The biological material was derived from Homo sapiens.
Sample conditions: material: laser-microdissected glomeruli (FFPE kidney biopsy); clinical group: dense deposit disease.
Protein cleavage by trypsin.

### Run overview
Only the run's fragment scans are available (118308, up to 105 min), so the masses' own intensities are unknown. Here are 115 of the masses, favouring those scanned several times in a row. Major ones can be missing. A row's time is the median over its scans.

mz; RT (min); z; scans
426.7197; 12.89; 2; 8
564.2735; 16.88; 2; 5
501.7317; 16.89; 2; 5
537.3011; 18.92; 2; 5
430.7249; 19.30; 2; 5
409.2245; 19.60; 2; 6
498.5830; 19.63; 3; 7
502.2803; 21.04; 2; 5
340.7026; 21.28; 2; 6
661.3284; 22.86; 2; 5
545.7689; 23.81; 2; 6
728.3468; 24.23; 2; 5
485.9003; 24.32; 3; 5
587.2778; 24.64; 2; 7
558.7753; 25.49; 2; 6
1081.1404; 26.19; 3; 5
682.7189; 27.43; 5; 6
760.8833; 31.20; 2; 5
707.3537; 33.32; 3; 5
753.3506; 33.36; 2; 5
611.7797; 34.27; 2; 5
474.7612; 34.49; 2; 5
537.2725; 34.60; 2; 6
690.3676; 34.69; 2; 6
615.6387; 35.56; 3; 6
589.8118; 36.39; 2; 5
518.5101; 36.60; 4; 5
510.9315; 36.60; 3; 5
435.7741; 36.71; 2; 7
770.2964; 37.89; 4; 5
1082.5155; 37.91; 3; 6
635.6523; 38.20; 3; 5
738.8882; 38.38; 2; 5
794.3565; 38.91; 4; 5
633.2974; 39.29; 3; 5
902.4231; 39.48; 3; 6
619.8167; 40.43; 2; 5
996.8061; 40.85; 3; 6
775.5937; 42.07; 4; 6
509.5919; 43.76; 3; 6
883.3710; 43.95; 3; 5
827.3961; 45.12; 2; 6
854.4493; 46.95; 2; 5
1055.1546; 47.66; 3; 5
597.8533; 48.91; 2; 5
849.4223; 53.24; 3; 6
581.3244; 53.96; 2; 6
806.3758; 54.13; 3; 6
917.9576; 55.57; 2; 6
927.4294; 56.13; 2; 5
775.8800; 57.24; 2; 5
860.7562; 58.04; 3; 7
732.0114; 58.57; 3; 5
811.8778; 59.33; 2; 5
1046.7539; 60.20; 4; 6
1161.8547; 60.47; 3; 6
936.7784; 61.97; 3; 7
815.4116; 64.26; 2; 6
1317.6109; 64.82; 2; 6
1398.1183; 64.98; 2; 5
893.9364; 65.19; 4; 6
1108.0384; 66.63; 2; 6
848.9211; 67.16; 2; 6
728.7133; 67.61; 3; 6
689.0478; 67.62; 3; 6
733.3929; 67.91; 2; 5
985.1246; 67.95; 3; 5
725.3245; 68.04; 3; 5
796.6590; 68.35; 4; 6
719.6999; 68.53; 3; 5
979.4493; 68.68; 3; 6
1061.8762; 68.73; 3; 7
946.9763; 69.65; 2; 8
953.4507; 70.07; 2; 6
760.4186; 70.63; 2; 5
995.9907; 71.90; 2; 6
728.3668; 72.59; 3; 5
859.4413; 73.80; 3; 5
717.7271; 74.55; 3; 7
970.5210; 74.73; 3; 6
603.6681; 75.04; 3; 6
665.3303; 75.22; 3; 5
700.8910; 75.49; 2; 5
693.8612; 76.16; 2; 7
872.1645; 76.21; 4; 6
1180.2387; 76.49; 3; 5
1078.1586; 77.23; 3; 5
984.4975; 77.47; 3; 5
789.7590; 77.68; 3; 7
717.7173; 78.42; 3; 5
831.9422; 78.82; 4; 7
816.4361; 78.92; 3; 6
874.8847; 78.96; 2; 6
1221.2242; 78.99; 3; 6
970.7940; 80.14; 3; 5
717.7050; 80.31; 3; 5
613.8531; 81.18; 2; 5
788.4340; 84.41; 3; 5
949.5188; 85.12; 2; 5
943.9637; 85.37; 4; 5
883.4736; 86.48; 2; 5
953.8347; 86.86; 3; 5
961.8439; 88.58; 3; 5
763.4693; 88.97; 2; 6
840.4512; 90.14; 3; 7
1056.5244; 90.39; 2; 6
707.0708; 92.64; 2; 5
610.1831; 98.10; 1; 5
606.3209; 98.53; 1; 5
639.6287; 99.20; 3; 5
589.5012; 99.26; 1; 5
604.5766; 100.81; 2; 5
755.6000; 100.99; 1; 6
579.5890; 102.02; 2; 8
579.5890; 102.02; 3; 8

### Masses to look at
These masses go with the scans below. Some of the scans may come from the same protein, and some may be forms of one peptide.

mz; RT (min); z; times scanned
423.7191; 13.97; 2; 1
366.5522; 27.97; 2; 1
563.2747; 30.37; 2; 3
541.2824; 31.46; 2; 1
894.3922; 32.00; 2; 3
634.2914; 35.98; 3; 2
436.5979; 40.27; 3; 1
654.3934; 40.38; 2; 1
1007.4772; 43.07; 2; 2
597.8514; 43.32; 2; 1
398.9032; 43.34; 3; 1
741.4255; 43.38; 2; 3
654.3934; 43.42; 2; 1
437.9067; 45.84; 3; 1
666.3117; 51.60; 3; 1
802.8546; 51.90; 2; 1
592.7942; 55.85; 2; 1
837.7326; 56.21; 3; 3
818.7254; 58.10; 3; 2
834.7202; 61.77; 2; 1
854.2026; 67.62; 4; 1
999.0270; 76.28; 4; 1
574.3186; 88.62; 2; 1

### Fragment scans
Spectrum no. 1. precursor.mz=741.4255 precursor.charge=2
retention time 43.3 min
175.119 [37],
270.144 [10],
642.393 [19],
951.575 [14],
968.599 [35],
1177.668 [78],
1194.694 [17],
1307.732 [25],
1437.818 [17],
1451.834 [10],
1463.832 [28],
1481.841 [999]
Annotation: 175.12 y1 | 642.39 y6 | 968.60 y9 | 1194.69 y11 | 1307.73 b13 | 951.58 y9-NH3 | 1177.67 y11-NH3 | 270.14 b3-H2O | 1481.84 parent
Likeliest peptide: SSLPEGIRPGTVLR 90%

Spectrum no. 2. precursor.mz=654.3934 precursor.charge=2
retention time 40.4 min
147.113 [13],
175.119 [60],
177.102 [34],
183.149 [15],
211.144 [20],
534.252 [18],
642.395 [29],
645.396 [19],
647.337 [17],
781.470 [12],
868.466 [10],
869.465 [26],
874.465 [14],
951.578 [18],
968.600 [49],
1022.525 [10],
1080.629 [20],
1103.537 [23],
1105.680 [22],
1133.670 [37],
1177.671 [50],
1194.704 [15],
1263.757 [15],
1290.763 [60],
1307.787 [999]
Relative to scan 1, this peptide measures about 174.06 Da lighter. The peaks in common include scan 1's y1, y6, y9 and y11. Shifted by that mass: scan 1's b13 to 1133.67 (b11 here).
Annotation: 175.12 y1 | 642.40 y6 | 968.60 y9 | 1194.70 y11 | 211.14 b2 | 1133.67 b11 | 781.47 y7-NH3 | 951.58 y9-NH3 | 1177.67 y11-NH3 | 183.15 a2 | 1105.68 a11 | 1307.79 parent
Likeliest peptide: LPEGIRPGTVLR 90%

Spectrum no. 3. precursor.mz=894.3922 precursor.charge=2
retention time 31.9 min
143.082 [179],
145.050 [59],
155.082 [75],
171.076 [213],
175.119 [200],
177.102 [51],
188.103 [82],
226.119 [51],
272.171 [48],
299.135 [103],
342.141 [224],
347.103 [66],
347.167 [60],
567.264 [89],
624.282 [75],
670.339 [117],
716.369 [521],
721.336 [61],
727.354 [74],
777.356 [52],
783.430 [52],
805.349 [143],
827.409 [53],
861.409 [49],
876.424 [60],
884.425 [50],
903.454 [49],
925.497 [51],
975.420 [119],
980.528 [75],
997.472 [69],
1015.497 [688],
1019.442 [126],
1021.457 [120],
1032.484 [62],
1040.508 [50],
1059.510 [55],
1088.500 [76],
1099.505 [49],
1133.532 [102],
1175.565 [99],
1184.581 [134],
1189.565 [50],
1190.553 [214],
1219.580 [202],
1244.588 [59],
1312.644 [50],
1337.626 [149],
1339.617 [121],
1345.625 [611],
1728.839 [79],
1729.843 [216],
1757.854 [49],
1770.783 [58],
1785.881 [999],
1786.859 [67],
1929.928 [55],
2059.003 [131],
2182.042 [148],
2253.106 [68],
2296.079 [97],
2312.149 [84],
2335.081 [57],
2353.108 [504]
Annotation: 175.12 y1 | 272.17 y2 | 670.34 y5 | 783.43 y6 | 925.50 y8 | 1040.51 y9 | 1184.58 y11 | 1312.64 y12 | 721.34 y13++ | 347.10 b3 | 777.36 y14-NH3++
Likeliest peptide: C(+57.02)GEEQGSDAALHFNPR 90%

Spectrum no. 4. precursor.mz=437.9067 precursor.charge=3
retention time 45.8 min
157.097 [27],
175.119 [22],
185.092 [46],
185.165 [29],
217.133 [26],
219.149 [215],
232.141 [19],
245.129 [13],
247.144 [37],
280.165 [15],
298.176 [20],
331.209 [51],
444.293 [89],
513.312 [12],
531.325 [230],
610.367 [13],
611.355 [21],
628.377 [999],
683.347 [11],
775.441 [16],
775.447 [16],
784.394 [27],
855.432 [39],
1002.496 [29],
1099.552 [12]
Annotation: 175.12 y1 | 683.35 y5 | 784.39 y6 | 855.43 y7 | 1002.50 y8 | 1099.55 y9 | 611.36 b6-H2O | 185.17 a2
Likeliest peptide: LVPFATELHER 90%

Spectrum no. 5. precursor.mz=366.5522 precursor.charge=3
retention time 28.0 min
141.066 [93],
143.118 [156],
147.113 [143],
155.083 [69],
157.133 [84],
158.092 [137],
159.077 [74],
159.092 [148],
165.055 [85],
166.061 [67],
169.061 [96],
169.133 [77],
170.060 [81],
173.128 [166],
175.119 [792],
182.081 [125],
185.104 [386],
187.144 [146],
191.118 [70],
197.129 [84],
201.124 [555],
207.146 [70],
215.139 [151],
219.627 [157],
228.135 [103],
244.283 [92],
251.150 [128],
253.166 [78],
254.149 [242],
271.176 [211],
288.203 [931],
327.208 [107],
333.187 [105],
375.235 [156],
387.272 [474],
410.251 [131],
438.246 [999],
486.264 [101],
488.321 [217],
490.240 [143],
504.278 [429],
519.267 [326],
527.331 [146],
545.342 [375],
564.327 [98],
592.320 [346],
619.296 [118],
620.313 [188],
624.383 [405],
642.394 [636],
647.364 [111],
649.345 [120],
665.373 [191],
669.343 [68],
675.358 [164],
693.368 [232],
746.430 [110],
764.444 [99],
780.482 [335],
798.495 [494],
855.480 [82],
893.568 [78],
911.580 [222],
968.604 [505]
Relative to scan 2, the neutral mass is about 210.14 Da lighter. Shared peaks include scan 2's y1, y6 and y9.
Annotation: 175.12 y1 | 288.20 y2 | 387.27 y3 | 488.32 y4 | 545.34 y5 | 642.39 y6 | 798.50 y7 | 911.58 y8 | 968.60 y9 | 158.09 y1-NH3 | 271.18 y2-NH3 | 527.33 y5-H2O | 624.38 y6-H2O | 780.48 y7-H2O | 893.57 y8-H2O | 169.06 b2-H2O | 438.25 b4-H2O | 219.63 b4-H2O++ | 592.32 b6-H2O | 693.37 b7-H2O | 159.08 a2 | 155.08 int. PG | 173.13 int. TV-CO | 201.12 int. TV
Likeliest peptide: EGIRPGTVLR 99%

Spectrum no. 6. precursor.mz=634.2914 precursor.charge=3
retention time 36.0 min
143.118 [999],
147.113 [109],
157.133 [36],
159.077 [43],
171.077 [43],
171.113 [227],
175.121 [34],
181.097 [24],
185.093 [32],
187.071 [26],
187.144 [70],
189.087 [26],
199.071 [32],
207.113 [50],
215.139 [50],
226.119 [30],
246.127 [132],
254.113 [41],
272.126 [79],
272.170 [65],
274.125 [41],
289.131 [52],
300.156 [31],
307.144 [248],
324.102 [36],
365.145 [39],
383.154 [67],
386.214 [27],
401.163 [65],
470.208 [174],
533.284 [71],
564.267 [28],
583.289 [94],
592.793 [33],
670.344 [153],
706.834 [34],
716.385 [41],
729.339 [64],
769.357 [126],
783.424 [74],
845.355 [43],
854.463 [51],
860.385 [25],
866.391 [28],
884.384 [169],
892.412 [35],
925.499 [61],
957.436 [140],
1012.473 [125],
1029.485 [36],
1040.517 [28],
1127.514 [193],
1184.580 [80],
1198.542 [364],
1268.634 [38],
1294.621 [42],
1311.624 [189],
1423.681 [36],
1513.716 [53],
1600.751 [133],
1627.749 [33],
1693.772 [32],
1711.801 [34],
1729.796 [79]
Relative to scan 3, the neutral mass is about 113.08 Da heavier. Recurring here: that scan's y1, y2, y5, y6, y8, y9 and y11.
Annotation: 175.12 y1 | 272.17 y2 | 386.21 y3 | 533.28 y4 | 670.34 y5 | 783.42 y6 | 854.46 y7 | 925.50 y8 | 1040.52 y9 | 1184.58 y11 | 592.79 y11++ | 1627.75 y15 | 274.13 b2 | 1294.62 y12-H2O | 1423.68 y13-H2O | 246.13 a2
Likeliest peptide: LC(+57.02)GEEQGSDAALHFNPR 99%

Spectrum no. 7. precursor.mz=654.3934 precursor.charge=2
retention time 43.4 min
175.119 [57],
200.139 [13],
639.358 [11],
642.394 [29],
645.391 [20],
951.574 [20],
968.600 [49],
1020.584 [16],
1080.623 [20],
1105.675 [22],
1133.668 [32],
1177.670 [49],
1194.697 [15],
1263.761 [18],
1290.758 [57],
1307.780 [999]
Same precursor as scan 2, but 3 min later. Shared peaks include scan 2's b11, y1, y6, y9 and y11.
Annotation: 175.12 y1 | 642.39 y6 | 968.60 y9 | 1194.70 y11 | 1020.58 b10 | 1133.67 b11 | 951.57 y9-NH3 | 1080.62 y10-NH3 | 1177.67 y11-NH3 | 1105.68 a11 | 645.39 parent-H2O++ | 1307.78 parent
Likeliest peptide: LPEGIRPGTVLR 90%

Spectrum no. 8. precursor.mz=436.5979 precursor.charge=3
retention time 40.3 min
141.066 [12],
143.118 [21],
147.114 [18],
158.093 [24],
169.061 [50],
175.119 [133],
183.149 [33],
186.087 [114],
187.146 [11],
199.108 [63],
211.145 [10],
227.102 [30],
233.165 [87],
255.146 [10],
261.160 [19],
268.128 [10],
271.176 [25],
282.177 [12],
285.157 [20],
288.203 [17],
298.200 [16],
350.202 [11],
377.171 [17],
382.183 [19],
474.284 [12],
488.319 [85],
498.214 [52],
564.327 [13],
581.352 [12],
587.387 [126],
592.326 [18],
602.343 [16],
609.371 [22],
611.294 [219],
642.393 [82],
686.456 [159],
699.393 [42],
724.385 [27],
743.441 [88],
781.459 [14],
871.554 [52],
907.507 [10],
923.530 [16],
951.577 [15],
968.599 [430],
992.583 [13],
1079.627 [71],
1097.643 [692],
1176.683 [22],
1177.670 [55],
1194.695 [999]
The same neutral mass as scan 2, at another charge and at about the same time. The peaks in common include that scan's b2, y1, y6, y9 and y11.
Annotation: 175.12 y1 | 288.20 y2 | 488.32 y4 | 642.39 y6 | 968.60 y9 | 1097.64 y10 | 1194.70 y11 | 211.15 b2 | 158.09 y1-NH3 | 271.18 y2-NH3 | 951.58 y9-NH3 | 1079.63 y10-H2O | 1176.68 y11-H2O | 1177.67 y11-NH3 | 183.15 a2 | 199.11 int. PE-CO | 227.10 int. PE
Likeliest peptide: LPEGIRPGTVLR 99%

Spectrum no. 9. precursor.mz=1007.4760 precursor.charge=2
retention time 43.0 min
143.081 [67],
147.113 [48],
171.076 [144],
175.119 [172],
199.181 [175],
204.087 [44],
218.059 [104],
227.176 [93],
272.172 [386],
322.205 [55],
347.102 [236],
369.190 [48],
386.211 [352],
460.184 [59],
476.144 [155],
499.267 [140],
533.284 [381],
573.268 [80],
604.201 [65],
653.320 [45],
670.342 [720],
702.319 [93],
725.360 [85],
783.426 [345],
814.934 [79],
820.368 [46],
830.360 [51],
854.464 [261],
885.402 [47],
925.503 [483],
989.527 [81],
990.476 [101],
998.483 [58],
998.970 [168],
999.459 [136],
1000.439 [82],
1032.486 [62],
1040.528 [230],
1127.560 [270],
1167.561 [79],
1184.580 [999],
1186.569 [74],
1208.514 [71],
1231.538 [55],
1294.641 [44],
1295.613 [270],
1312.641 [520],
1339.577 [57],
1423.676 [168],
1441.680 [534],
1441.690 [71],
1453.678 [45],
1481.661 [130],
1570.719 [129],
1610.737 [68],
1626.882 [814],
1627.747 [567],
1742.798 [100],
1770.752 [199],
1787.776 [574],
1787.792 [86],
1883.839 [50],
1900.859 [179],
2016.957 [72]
Relative to scan 6, the neutral mass is about 113.09 Da heavier. Shared peaks include that scan's y4, y5, y6, y7, y8, y9, y11 and y15.
Annotation: 175.12 y1 | 272.17 y2 | 386.21 y3 | 533.28 y4 | 670.34 y5 | 783.43 y6 | 854.46 y7 | 925.50 y8 | 1040.53 y9 | 1127.56 y10 | 1184.58 y11 | 1312.64 y12 | 1441.68 y13 | 1570.72 y14 | 1627.75 y15 | 1787.78 y16 | 1900.86 y17 | 227.18 b2 | 573.27 b5 | 702.32 b6 | 1481.66 b14 | 653.32 y5-NH3 | 1167.56 y11-NH3 | 1295.61 y12-NH3 | 1423.68 y13-H2O | 1770.75 y16-NH3 | 1883.84 y17-NH3 | 1610.74 b15-H2O | 199.18 a2 | 1453.68 a14 | 998.97 parent-NH3++ | 143.08 int. AA | 218.06 int. C(+57.02)G | 347.10 int. C(+57.02)GE | 460.18 int. LC(+57.02)GE | 476.14 int. C(+57.02)GEE
Likeliest peptide: LLC(+57.02)GEEQGSDAALHFNPR 99%

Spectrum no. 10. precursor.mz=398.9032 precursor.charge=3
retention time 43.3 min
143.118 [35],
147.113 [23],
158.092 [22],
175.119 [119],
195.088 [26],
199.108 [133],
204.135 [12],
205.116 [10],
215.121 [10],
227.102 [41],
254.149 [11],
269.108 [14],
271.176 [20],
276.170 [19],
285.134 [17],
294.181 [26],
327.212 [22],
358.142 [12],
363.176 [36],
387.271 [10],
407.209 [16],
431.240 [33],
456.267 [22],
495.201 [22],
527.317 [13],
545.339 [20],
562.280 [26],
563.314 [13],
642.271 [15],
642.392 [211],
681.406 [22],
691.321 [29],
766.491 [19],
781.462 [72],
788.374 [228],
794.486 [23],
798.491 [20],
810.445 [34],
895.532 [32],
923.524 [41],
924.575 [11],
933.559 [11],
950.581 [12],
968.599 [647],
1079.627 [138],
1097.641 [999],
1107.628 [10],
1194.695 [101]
Against scan 5, the neutral mass is about 97.05 Da heavier. Shared peaks include that scan's y1, y3, y5, y6, y7 and y9.
Annotation: 175.12 y1 | 387.27 y3 | 545.34 y5 | 642.39 y6 | 798.49 y7 | 968.60 y9 | 1097.64 y10 | 227.10 b2 | 158.09 y1-NH3 | 271.18 y2-NH3 | 781.46 y7-NH3 | 950.58 y9-H2O | 1079.63 y10-H2O | 199.11 a2 | 1194.70 parent | 327.21 int. GIR
Likeliest peptide: PEGIRPGTVLR 99%

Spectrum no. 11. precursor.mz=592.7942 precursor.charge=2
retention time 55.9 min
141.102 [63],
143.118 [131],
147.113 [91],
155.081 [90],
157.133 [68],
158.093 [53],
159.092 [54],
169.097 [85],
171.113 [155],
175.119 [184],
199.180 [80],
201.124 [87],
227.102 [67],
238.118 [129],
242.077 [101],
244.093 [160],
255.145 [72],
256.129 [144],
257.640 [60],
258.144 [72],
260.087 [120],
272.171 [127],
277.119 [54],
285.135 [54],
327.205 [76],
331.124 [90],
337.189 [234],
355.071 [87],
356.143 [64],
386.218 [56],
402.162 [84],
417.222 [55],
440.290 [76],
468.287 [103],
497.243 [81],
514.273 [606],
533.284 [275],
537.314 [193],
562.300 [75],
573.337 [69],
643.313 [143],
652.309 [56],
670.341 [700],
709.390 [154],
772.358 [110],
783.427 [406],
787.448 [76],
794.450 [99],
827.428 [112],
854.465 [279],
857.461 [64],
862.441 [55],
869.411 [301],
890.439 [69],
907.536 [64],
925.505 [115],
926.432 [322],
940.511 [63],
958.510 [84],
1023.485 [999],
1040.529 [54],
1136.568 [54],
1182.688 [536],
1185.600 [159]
Relative to scan 3, the neutral mass is about 603.20 Da lighter. Shared peaks include scan 3's y1, y2, y5, y6, y8 and y9.
Annotation: 175.12 y1 | 272.17 y2 | 386.22 y3 | 533.28 y4 | 670.34 y5 | 783.43 y6 | 854.47 y7 | 925.51 y8 | 1040.53 y9 | 260.09 b3 | 331.12 b4 | 402.16 b5 | 652.31 b7 | 158.09 y1-NH3 | 255.15 y2-NH3 | 1023.49 y9-NH3 | 242.08 b3-H2O | 497.24 b6-H2O | 285.14 int. HF
Likeliest peptide: GSDAALHFNPR 99%

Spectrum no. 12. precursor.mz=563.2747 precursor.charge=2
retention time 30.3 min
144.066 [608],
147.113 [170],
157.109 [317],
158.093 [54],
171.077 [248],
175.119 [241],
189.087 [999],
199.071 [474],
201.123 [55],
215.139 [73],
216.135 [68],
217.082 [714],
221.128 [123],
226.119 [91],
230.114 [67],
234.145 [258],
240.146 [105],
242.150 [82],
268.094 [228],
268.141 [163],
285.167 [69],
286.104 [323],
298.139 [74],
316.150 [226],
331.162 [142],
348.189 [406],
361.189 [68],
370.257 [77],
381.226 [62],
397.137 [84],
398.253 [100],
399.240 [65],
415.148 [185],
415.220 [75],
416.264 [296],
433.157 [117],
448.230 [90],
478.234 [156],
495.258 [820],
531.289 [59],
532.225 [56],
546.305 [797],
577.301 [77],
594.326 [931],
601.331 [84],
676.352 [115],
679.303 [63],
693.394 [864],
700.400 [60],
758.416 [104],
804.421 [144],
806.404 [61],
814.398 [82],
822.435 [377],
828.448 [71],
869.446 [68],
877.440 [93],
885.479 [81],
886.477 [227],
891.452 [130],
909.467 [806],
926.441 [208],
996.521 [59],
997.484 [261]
Annotation: 147.11 y1 | 234.15 y2 | 348.19 y3 | 495.26 y4 | 594.33 y5 | 693.39 y6 | 822.44 y7 | 909.47 y8 | 217.08 b2 | 433.16 b4 | 532.23 b5 | 216.14 y2-H2O | 331.16 y3-NH3 | 478.23 y4-NH3 | 577.30 y5-NH3 | 804.42 y7-H2O | 891.45 y8-H2O | 199.07 b2-H2O | 286.10 b3-H2O | 415.15 b4-H2O | 189.09 a2 | 298.14 int. SEV-H2O | 316.15 int. SEV | 361.19 int. VFN | 415.22 int. SEVV
Likeliest peptide: DTSEVVFNSK 99%

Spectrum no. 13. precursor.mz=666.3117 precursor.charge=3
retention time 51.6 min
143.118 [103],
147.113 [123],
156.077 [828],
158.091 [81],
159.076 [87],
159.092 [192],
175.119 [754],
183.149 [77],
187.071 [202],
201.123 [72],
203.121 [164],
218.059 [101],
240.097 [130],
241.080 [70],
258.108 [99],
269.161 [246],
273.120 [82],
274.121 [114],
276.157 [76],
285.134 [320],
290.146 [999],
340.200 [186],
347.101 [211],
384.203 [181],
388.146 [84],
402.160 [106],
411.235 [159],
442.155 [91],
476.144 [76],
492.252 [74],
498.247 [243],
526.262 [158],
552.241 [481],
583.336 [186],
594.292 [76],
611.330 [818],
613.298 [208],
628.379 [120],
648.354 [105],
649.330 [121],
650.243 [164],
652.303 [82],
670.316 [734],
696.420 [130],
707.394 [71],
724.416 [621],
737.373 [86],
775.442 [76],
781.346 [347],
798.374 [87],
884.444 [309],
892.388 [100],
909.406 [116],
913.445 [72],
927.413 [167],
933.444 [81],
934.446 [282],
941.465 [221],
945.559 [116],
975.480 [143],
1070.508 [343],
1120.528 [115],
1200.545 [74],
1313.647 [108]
Annotation: 156.08 y1 | 269.16 y2 | 340.20 y3 | 411.24 y4 | 526.26 y5 | 613.30 y6 | 670.32 y7 | 798.37 y8 | 927.41 y9 | 285.13 b2 | 384.20 b3 | 498.25 b4 | 611.33 b5 | 724.42 b6 | 884.44 b7 | 941.47 b8 | 1070.51 b9 | 652.30 y7-H2O | 781.35 y8-NH3 | 909.41 y9-H2O | 707.39 b6-NH3 | 583.34 a5 | 696.42 a6 | 159.08 int. GE-CO | 187.07 int. GE | 218.06 int. C(+57.02)G | 240.10 int. EQ-H2O | 258.11 int. EQ | 273.12 int. QGS | 274.12 int. LC(+57.02) | 347.10 int. C(+57.02)GE | 388.15 int. QGSD | 402.16 int. EQGS | 476.14 int. C(+57.02)GEE
Likeliest peptide: FHVNLLC(+57.02)GEEQGSDAALH 99%

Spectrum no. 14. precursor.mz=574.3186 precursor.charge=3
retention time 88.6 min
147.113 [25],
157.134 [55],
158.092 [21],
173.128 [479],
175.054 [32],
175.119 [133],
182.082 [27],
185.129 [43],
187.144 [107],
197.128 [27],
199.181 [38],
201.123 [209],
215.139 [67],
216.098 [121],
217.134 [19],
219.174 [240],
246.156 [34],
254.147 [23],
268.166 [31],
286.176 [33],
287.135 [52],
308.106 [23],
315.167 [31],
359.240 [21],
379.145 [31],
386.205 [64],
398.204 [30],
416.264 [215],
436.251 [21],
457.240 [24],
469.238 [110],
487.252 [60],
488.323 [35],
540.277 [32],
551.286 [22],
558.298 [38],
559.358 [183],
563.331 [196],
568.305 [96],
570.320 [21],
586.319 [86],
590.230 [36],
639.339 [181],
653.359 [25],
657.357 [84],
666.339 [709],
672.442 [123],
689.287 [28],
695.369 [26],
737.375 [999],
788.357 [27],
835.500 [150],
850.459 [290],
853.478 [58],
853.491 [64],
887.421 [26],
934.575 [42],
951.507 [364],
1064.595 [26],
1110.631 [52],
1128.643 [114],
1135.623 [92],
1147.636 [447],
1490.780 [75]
Annotation: 175.12 y1 | 246.16 y2 | 359.24 y3 | 416.26 y4 | 563.33 y5 | 666.34 y6 | 737.38 y7 | 850.46 y8 | 951.51 y9 | 1064.60 y10 | 1135.62 y11 | 201.12 b2 | 315.17 b3 | 487.25 b5 | 586.32 b6 | 657.36 b7 | 158.09 y1-NH3 | 398.20 b4-H2O | 469.24 b5-H2O | 853.48 b9-H2O | 173.13 a2 | 157.13 int. AI-CO | 175.05 int. AC | 185.13 int. AI | 187.14 int. IT-CO | 197.13 int. IT-H2O | 215.14 int. IT | 216.10 int. NT | 268.17 int. AIT-H2O | 286.18 int. AIT | 287.14 int. NTA | 308.11 int. CFG | 379.15 int. ACFG | 386.21 int. VNTA
Likeliest peptide: TVNTAVAITLACFGLAR 99%

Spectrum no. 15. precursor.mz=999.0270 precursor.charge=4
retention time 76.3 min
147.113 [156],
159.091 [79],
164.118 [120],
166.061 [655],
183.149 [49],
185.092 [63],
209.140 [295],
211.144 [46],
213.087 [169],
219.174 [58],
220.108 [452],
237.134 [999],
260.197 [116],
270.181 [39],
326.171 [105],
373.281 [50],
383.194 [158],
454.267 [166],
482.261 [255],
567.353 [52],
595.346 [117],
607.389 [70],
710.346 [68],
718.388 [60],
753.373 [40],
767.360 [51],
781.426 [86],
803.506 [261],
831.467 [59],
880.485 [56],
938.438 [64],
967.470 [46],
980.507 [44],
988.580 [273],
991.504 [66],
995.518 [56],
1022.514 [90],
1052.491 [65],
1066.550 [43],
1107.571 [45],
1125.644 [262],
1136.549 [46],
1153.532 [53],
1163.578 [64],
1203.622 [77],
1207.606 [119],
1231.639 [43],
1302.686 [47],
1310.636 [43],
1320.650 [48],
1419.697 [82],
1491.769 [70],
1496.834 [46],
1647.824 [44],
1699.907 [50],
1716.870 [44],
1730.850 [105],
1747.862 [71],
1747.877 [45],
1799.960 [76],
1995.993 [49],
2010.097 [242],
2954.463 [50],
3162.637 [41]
Annotation: 147.11 y1 | 260.20 y2 | 373.28 y3 | 607.39 y5 | 803.51 y7 | 988.58 y9 | 1125.64 y10 | 1496.83 y14 | 1799.96 y17 | 2010.10 y19 | 3162.64 y29 | 237.13 b2 | 718.39 b7 | 831.47 b8 | 1231.64 b11 | 1302.69 b12 | 1207.61 b34+++ | 209.14 a2 | 183.15 int. PL-CO | 185.09 int. PD-CO | 211.14 int. PL | 213.09 int. PD | 270.18 int. LGV | 326.17 int. PDL | 383.19 int. PDLG | 482.26 int. PDLGV | 595.35 int. PDLGVI | 159.09 imm. W
Likeliest peptide: VHPDLGVIWVDAHTDINTPLTTTSGNLHGQPVSFLLK 90%

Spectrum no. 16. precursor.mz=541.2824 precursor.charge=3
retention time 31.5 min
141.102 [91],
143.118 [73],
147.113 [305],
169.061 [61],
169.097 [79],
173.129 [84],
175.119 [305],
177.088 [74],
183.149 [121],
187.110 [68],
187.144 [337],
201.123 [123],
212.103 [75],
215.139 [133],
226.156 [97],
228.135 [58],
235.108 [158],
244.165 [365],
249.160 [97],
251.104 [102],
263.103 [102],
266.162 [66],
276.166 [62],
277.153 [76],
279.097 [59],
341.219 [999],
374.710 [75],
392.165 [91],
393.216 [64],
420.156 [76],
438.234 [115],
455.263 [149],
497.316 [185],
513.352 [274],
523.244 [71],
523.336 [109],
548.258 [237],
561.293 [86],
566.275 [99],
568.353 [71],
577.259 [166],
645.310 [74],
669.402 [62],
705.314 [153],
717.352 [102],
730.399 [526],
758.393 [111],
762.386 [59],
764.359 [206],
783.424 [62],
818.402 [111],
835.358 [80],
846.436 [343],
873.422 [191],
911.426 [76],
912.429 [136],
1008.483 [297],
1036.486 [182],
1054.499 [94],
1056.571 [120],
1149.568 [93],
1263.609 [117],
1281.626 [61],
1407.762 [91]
Annotation: 147.11 y1 | 244.17 y2 | 341.22 y3 | 455.26 y4 | 228.14 y4++ | 568.35 y5 | 846.44 y7 | 1056.57 y9 | 566.28 b5 | 1054.50 b9 | 1281.63 b11 | 226.16 y2-H2O | 438.23 y4-NH3 | 276.17 y5-NH3++ | 169.06 b2-H2O | 548.26 b5-H2O | 645.31 b6-H2O | 758.39 b7-H2O | 873.42 b8-H2O | 1036.49 b9-H2O | 1149.57 b10-H2O | 1263.61 b11-H2O | 212.10 int. NP | 249.16 int. YL-CO | 251.10 int. DY-CO | 266.16 int. HK | 277.15 int. YL | 279.10 int. DY
Likeliest peptide: EGNHKPIDYLNPPK 99%

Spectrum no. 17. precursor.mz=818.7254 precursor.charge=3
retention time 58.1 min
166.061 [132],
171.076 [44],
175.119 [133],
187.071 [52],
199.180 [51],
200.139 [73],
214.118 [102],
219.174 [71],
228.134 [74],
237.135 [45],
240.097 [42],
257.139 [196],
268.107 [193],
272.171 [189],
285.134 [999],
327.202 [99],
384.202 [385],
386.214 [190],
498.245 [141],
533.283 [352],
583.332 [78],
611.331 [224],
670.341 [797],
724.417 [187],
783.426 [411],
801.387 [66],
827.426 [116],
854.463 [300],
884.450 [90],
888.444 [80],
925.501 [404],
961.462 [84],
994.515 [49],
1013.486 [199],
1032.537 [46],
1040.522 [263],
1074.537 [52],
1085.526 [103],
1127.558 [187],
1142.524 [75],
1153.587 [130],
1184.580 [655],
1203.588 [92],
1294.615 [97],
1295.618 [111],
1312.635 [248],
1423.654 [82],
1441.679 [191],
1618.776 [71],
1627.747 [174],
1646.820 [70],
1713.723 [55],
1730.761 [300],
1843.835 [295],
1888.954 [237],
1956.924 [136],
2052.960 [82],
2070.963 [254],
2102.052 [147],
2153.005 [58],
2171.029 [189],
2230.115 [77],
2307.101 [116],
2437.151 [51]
Relative to scan 9, the neutral mass is about 440.22 Da heavier. Recurring here: that scan's y7, y8, y9, y10, y11, y12, y13 and y15. Moved by the same mass: scan 9's b5 to 1013.49 (b9 here), b6 to 1142.52 (b10 here).
Annotation: 175.12 y1 | 272.17 y2 | 386.21 y3 | 533.28 y4 | 670.34 y5 | 783.43 y6 | 854.46 y7 | 925.50 y8 | 1040.52 y9 | 1127.56 y10 | 1184.58 y11 | 1312.64 y12 | 1441.68 y13 | 1627.75 y15 | 1730.76 y16 | 1843.84 y17 | 1956.92 y18 | 2070.96 y19 | 1085.53 y20++ | 2307.10 y21 | 285.13 b2 | 384.20 b3 | 498.25 b4 | 611.33 b5 | 724.42 b6 | 827.43 b7 | 884.45 b8 | 1013.49 b9 | 1142.52 b10 | 1295.62 y12-NH3 | 1713.72 y16-NH3 | 2052.96 y19-H2O | 2153.01 y20-NH3 | 257.14 a2 | 583.33 a5 | 187.07 int. GE | 200.14 int. NL-CO | 214.12 int. VN | 228.13 int. NL | 237.14 int. HV | 327.20 int. VNL
Likeliest peptide: FHVNLLCGEEQGSDAALHFNPR 99%

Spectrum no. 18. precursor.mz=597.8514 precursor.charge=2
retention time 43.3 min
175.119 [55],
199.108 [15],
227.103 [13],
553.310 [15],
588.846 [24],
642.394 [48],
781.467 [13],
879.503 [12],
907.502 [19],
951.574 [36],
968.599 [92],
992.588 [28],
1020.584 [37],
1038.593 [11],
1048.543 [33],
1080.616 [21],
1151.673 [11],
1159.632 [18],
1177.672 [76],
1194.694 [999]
Same neutral mass as scan 10, in a different charge state and at about the same time. Recurring here: scan 10's b2, y1, y6 and y9.
Annotation: 175.12 y1 | 642.39 y6 | 968.60 y9 | 227.10 b2 | 553.31 b5 | 907.50 b9 | 1020.58 b10 | 781.47 y7-NH3 | 951.57 y9-NH3 | 1080.62 y10-NH3 | 199.11 a2 | 879.50 a9 | 992.59 a10 | 588.85 parent-H2O++ | 1194.69 parent
Likeliest peptide: PEGIRPGTVLR 90%

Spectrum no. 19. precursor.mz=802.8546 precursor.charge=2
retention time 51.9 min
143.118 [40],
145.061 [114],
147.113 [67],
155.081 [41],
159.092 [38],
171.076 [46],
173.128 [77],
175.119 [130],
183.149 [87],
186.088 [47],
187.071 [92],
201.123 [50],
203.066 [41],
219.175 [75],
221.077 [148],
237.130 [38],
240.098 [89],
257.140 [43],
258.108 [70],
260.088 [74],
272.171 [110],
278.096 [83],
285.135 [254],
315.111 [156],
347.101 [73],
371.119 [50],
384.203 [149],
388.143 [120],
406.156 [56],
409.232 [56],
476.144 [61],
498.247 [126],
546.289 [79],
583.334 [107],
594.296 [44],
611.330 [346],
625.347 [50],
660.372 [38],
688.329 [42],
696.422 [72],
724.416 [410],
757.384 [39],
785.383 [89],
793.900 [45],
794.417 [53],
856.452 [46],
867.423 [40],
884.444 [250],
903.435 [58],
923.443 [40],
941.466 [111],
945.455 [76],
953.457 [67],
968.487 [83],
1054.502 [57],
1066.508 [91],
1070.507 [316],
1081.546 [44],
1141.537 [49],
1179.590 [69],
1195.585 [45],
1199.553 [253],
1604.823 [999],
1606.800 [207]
Relative to scan 13, this peptide measures about 392.22 Da lighter. The peaks in common include scan 13's b2, b3, b4, b5, b6, b7, b8 and b9. Moved by the same mass: scan 13's y6 to 221.08 (y2 here), y7 to 278.10 (y3 here), y8 to 406.16 (y4 here).
Annotation: 221.08 y2 | 278.10 y3 | 406.16 y4 | 285.14 b2 | 384.20 b3 | 498.25 b4 | 611.33 b5 | 724.42 b6 | 884.44 b7 | 941.47 b8 | 1070.51 b9 | 1199.55 b10 | 203.07 y2-H2O | 260.09 y3-H2O | 388.14 y4-H2O | 867.42 b7-NH3 | 257.14 a2 | 583.33 a5 | 696.42 a6 | 856.45 a7 | 145.06 int. GS | 186.09 int. QG | 187.07 int. GE | 240.10 int. EQ-H2O | 258.11 int. EQ | 347.10 int. C(+57.02)GE | 476.14 int. C(+57.02)GEE
Likeliest peptide: FHVNLLC(+57.02)GEEQGSD 99%

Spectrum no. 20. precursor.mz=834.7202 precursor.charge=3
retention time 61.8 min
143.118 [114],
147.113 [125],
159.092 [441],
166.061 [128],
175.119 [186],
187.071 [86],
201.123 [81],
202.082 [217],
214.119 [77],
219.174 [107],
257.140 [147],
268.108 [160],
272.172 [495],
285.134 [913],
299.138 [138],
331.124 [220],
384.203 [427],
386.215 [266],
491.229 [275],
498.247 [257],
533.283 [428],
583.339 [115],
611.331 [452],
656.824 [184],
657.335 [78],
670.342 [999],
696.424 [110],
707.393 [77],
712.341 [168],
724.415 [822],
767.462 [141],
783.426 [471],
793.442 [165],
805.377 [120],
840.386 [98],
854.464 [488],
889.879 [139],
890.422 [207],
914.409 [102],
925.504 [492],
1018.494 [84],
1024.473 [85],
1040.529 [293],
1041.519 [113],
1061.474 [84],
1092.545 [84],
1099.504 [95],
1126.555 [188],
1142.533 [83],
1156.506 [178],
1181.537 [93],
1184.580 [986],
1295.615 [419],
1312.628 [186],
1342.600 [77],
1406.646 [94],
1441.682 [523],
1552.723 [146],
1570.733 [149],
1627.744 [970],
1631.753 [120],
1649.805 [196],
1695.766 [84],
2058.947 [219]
Against scan 17, the neutral mass is about 47.98 Da heavier. Recurring here: that scan's y5, y6, y7, y8, y9, y11, y13 and y15. Shifted by that mass: scan 17's b9 to 1061.47.
Annotation: 175.12 y1 | 272.17 y2 | 386.22 y3 | 533.28 y4 | 670.34 y5 | 783.43 y6 | 854.46 y7 | 925.50 y8 | 1040.53 y9 | 1184.58 y11 | 656.82 y12++ | 1441.68 y13 | 1570.73 y14 | 1627.74 y15 | 889.88 y16++ | 285.13 b2 | 384.20 b3 | 498.25 b4 | 611.33 b5 | 724.42 b6 | 1061.47 b9 | 1295.62 y12-NH3 | 712.34 y13-H2O++ | 1552.72 y14-H2O | 805.38 y15-H2O++ | 707.39 b6-NH3 | 257.14 a2 | 583.34 a5 | 696.42 a6 | 187.07 int. GE | 214.12 int. VN | 331.12 int. GSDA
Likeliest peptide: FHVNLLC(+47.98)GEEQGSDAALHFNPR 90%

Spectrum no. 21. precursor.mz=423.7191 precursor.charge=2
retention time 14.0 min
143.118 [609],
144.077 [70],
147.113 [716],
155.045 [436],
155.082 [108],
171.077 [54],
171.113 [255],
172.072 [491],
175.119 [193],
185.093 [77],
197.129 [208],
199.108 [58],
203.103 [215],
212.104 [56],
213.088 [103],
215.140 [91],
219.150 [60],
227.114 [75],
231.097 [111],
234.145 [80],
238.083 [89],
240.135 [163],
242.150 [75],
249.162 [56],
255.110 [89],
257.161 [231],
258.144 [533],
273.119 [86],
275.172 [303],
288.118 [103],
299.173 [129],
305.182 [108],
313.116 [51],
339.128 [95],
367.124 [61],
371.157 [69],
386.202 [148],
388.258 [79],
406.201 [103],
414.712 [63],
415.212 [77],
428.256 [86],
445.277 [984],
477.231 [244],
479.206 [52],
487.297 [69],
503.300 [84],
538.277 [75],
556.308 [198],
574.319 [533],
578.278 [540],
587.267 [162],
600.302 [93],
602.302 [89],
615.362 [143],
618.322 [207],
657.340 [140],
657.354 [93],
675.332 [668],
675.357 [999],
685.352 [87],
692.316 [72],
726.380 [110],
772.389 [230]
Annotation: 147.11 y1 | 275.17 y2 | 388.26 y3 | 445.28 y4 | 574.32 y5 | 172.07 b2 | 273.12 b3 | 257.16 y2-H2O | 258.14 y2-NH3 | 428.26 y4-NH3 | 556.31 y5-H2O | 657.35 y6-H2O | 772.39 y7-NH3 | 386.20 y7-H2O++ | 155.05 b2-NH3 | 255.11 b3-H2O | 144.08 a2 | 414.71 parent-H2O++ | 143.12 int. GL-CO | 171.11 int. GL | 203.10 int. TE-CO | 213.09 int. TE-H2O | 231.10 int. TE | 242.15 int. LQ | 288.12 int. TEG | 299.17 int. GLQ
Likeliest peptide: GNTEGLQK 99%

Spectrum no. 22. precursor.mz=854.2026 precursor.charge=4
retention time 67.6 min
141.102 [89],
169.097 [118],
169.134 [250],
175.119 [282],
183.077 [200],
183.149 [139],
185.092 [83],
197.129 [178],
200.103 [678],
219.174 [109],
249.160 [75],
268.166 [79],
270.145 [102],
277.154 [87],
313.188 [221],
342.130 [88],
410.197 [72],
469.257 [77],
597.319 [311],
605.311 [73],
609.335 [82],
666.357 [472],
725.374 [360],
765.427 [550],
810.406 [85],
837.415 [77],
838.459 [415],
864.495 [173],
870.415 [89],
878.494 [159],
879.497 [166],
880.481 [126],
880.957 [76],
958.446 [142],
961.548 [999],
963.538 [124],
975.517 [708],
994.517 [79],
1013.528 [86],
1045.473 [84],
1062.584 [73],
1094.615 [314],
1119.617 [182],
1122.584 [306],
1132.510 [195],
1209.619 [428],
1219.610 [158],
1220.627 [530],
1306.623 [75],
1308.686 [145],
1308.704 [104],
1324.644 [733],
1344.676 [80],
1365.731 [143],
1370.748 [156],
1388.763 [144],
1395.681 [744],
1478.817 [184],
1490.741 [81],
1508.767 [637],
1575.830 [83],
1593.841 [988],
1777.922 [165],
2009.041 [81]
Annotation: 175.12 y1 | 609.34 y5 | 666.36 y6 | 765.43 y7 | 864.50 y8 | 961.55 y9 | 1062.58 y10 | 1119.62 y11 | 1388.76 y14 | 1094.62 b9 | 1308.70 b11 | 1365.73 b12 | 1478.82 b13 | 1593.84 b14 | 1777.92 b16 | 1013.53 b18++ | 1370.75 y14-H2O | 1575.83 b14-H2O | 880.96 b16-NH3++ | 270.15 int. TPA | 313.19 int. VVGG
Likeliest peptide: KRPIHLSFDVDGLDPSFTPATGTPVVGGLTYR 90%

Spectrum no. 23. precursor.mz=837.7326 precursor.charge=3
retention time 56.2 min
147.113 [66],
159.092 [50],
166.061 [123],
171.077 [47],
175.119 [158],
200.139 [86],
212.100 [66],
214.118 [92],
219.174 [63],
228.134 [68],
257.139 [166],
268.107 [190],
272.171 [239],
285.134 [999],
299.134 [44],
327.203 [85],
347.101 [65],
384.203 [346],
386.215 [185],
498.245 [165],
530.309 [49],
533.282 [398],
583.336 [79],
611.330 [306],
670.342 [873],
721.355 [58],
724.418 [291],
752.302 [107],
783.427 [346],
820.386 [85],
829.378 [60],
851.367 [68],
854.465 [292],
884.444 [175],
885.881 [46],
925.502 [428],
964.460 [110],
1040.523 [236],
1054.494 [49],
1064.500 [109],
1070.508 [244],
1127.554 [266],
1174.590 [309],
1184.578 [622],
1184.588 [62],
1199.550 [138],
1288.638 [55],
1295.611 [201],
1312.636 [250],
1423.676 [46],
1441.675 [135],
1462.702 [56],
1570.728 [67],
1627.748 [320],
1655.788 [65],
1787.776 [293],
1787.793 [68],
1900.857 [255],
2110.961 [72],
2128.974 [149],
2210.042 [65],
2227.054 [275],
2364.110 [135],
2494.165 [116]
Against scan 17, this peptide measures about 57.02 Da heavier. Shared peaks include that scan's y7, y8, y9, y10, y11, y12, y13 and y15. Moved by the same mass: scan 17's b7 to 884.44, b9 to 1070.51, b10 to 1199.55, y16 to 1787.78, y17 to 1900.86.
Annotation: 175.12 y1 | 272.17 y2 | 386.22 y3 | 533.28 y4 | 670.34 y5 | 783.43 y6 | 854.47 y7 | 925.50 y8 | 1040.52 y9 | 1127.55 y10 | 1184.58 y11 | 1312.64 y12 | 1441.68 y13 | 1570.73 y14 | 1627.75 y15 | 1787.78 y16 | 1900.86 y17 | 1064.50 y19++ | 2227.05 y20 | 2364.11 y21 | 285.13 b2 | 384.20 b3 | 498.25 b4 | 611.33 b5 | 724.42 b6 | 884.44 b7 | 1070.51 b9 | 1199.55 b10 | 1295.61 y12-NH3 | 1423.68 y13-H2O | 885.88 y16-NH3++ | 2110.96 y19-NH3 | 2210.04 y20-NH3 | 1054.49 b19-H2O++ | 257.14 a2 | 583.34 a5 | 200.14 int. NL-CO | 214.12 int. VN | 228.13 int. NL | 327.20 int. VNL | 347.10 int. C(+57.02)GE
Likeliest peptide: FHVNLLC(+57.02)GEEQGSDAALHFNPR 99%

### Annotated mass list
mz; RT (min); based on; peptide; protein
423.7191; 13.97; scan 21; GNTEGLQK; APOA4
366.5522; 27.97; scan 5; EGIRPGTVLR; LGALS7
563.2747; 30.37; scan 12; DTSEVVFNSK; LGALS7
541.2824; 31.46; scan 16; EGNHKPIDYLNPPK; ARG1
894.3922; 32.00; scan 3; C(+57.02)GEEQGSDAALHFNPR; LGALS7
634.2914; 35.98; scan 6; LC(+57.02)GEEQGSDAALHFNPR; LGALS7
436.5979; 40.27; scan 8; LPEGIRPGTVLR; LGALS7
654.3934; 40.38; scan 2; LPEGIRPGTVLR; LGALS7
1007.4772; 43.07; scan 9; LLC(+57.02)GEEQGSDAALHFNPR; LGALS7
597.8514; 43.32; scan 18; PEGIRPGTVLR; LGALS7
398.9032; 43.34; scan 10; PEGIRPGTVLR; LGALS7
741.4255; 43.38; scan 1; SSLPEGIRPGTVLR; LGALS7
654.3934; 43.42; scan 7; LPEGIRPGTVLR; LGALS7
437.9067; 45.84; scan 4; LVPFATELHER; APOA4
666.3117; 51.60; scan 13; FHVNLLC(+57.02)GEEQGSDAALH; LGALS7
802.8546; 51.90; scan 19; FHVNLLC(+57.02)GEEQGSD; LGALS7
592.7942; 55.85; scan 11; GSDAALHFNPR; LGALS7
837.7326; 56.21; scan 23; FHVNLLC(+57.02)GEEQGSDAALHFNPR; LGALS7
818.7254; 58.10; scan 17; FHVNLLCGEEQGSDAALHFNPR; LGALS7
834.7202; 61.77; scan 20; FHVNLLC(+47.98)GEEQGSDAALHFNPR; LGALS7
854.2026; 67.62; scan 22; KRPIHLSFDVDGLDPSFTPATGTPVVGGLTYR; ARG1
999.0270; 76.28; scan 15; VHPDLGVIWVDAHTDINTPLTTTSGNLHGQPVSFLLK; ARG1
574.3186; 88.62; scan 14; TVNTAVAITLACFGLAR; ARG1

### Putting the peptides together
- Scans 1, 2, 3, 5, 6, 7, 8, 9, 10, 11, 12, 13, 17, 18, 19, 20 and 23: 12 peptides of Galectin-7 (LGALS7, P47929). These scans cover residues 8-21, 33-54 and 56-65 of its 136 residues.
- Scans 4 and 21: 2 peptides of Apolipoprotein A-IV (APOA4, P06727). These scans cover residues 80-90 and 280-287 of its 396 residues.
- Scans 14, 15, 16 and 22: 4 peptides of Arginase-1 (ARG1, P05089). These scans cover residues 114-150, 224-255 and 292-322 of its 322 residues.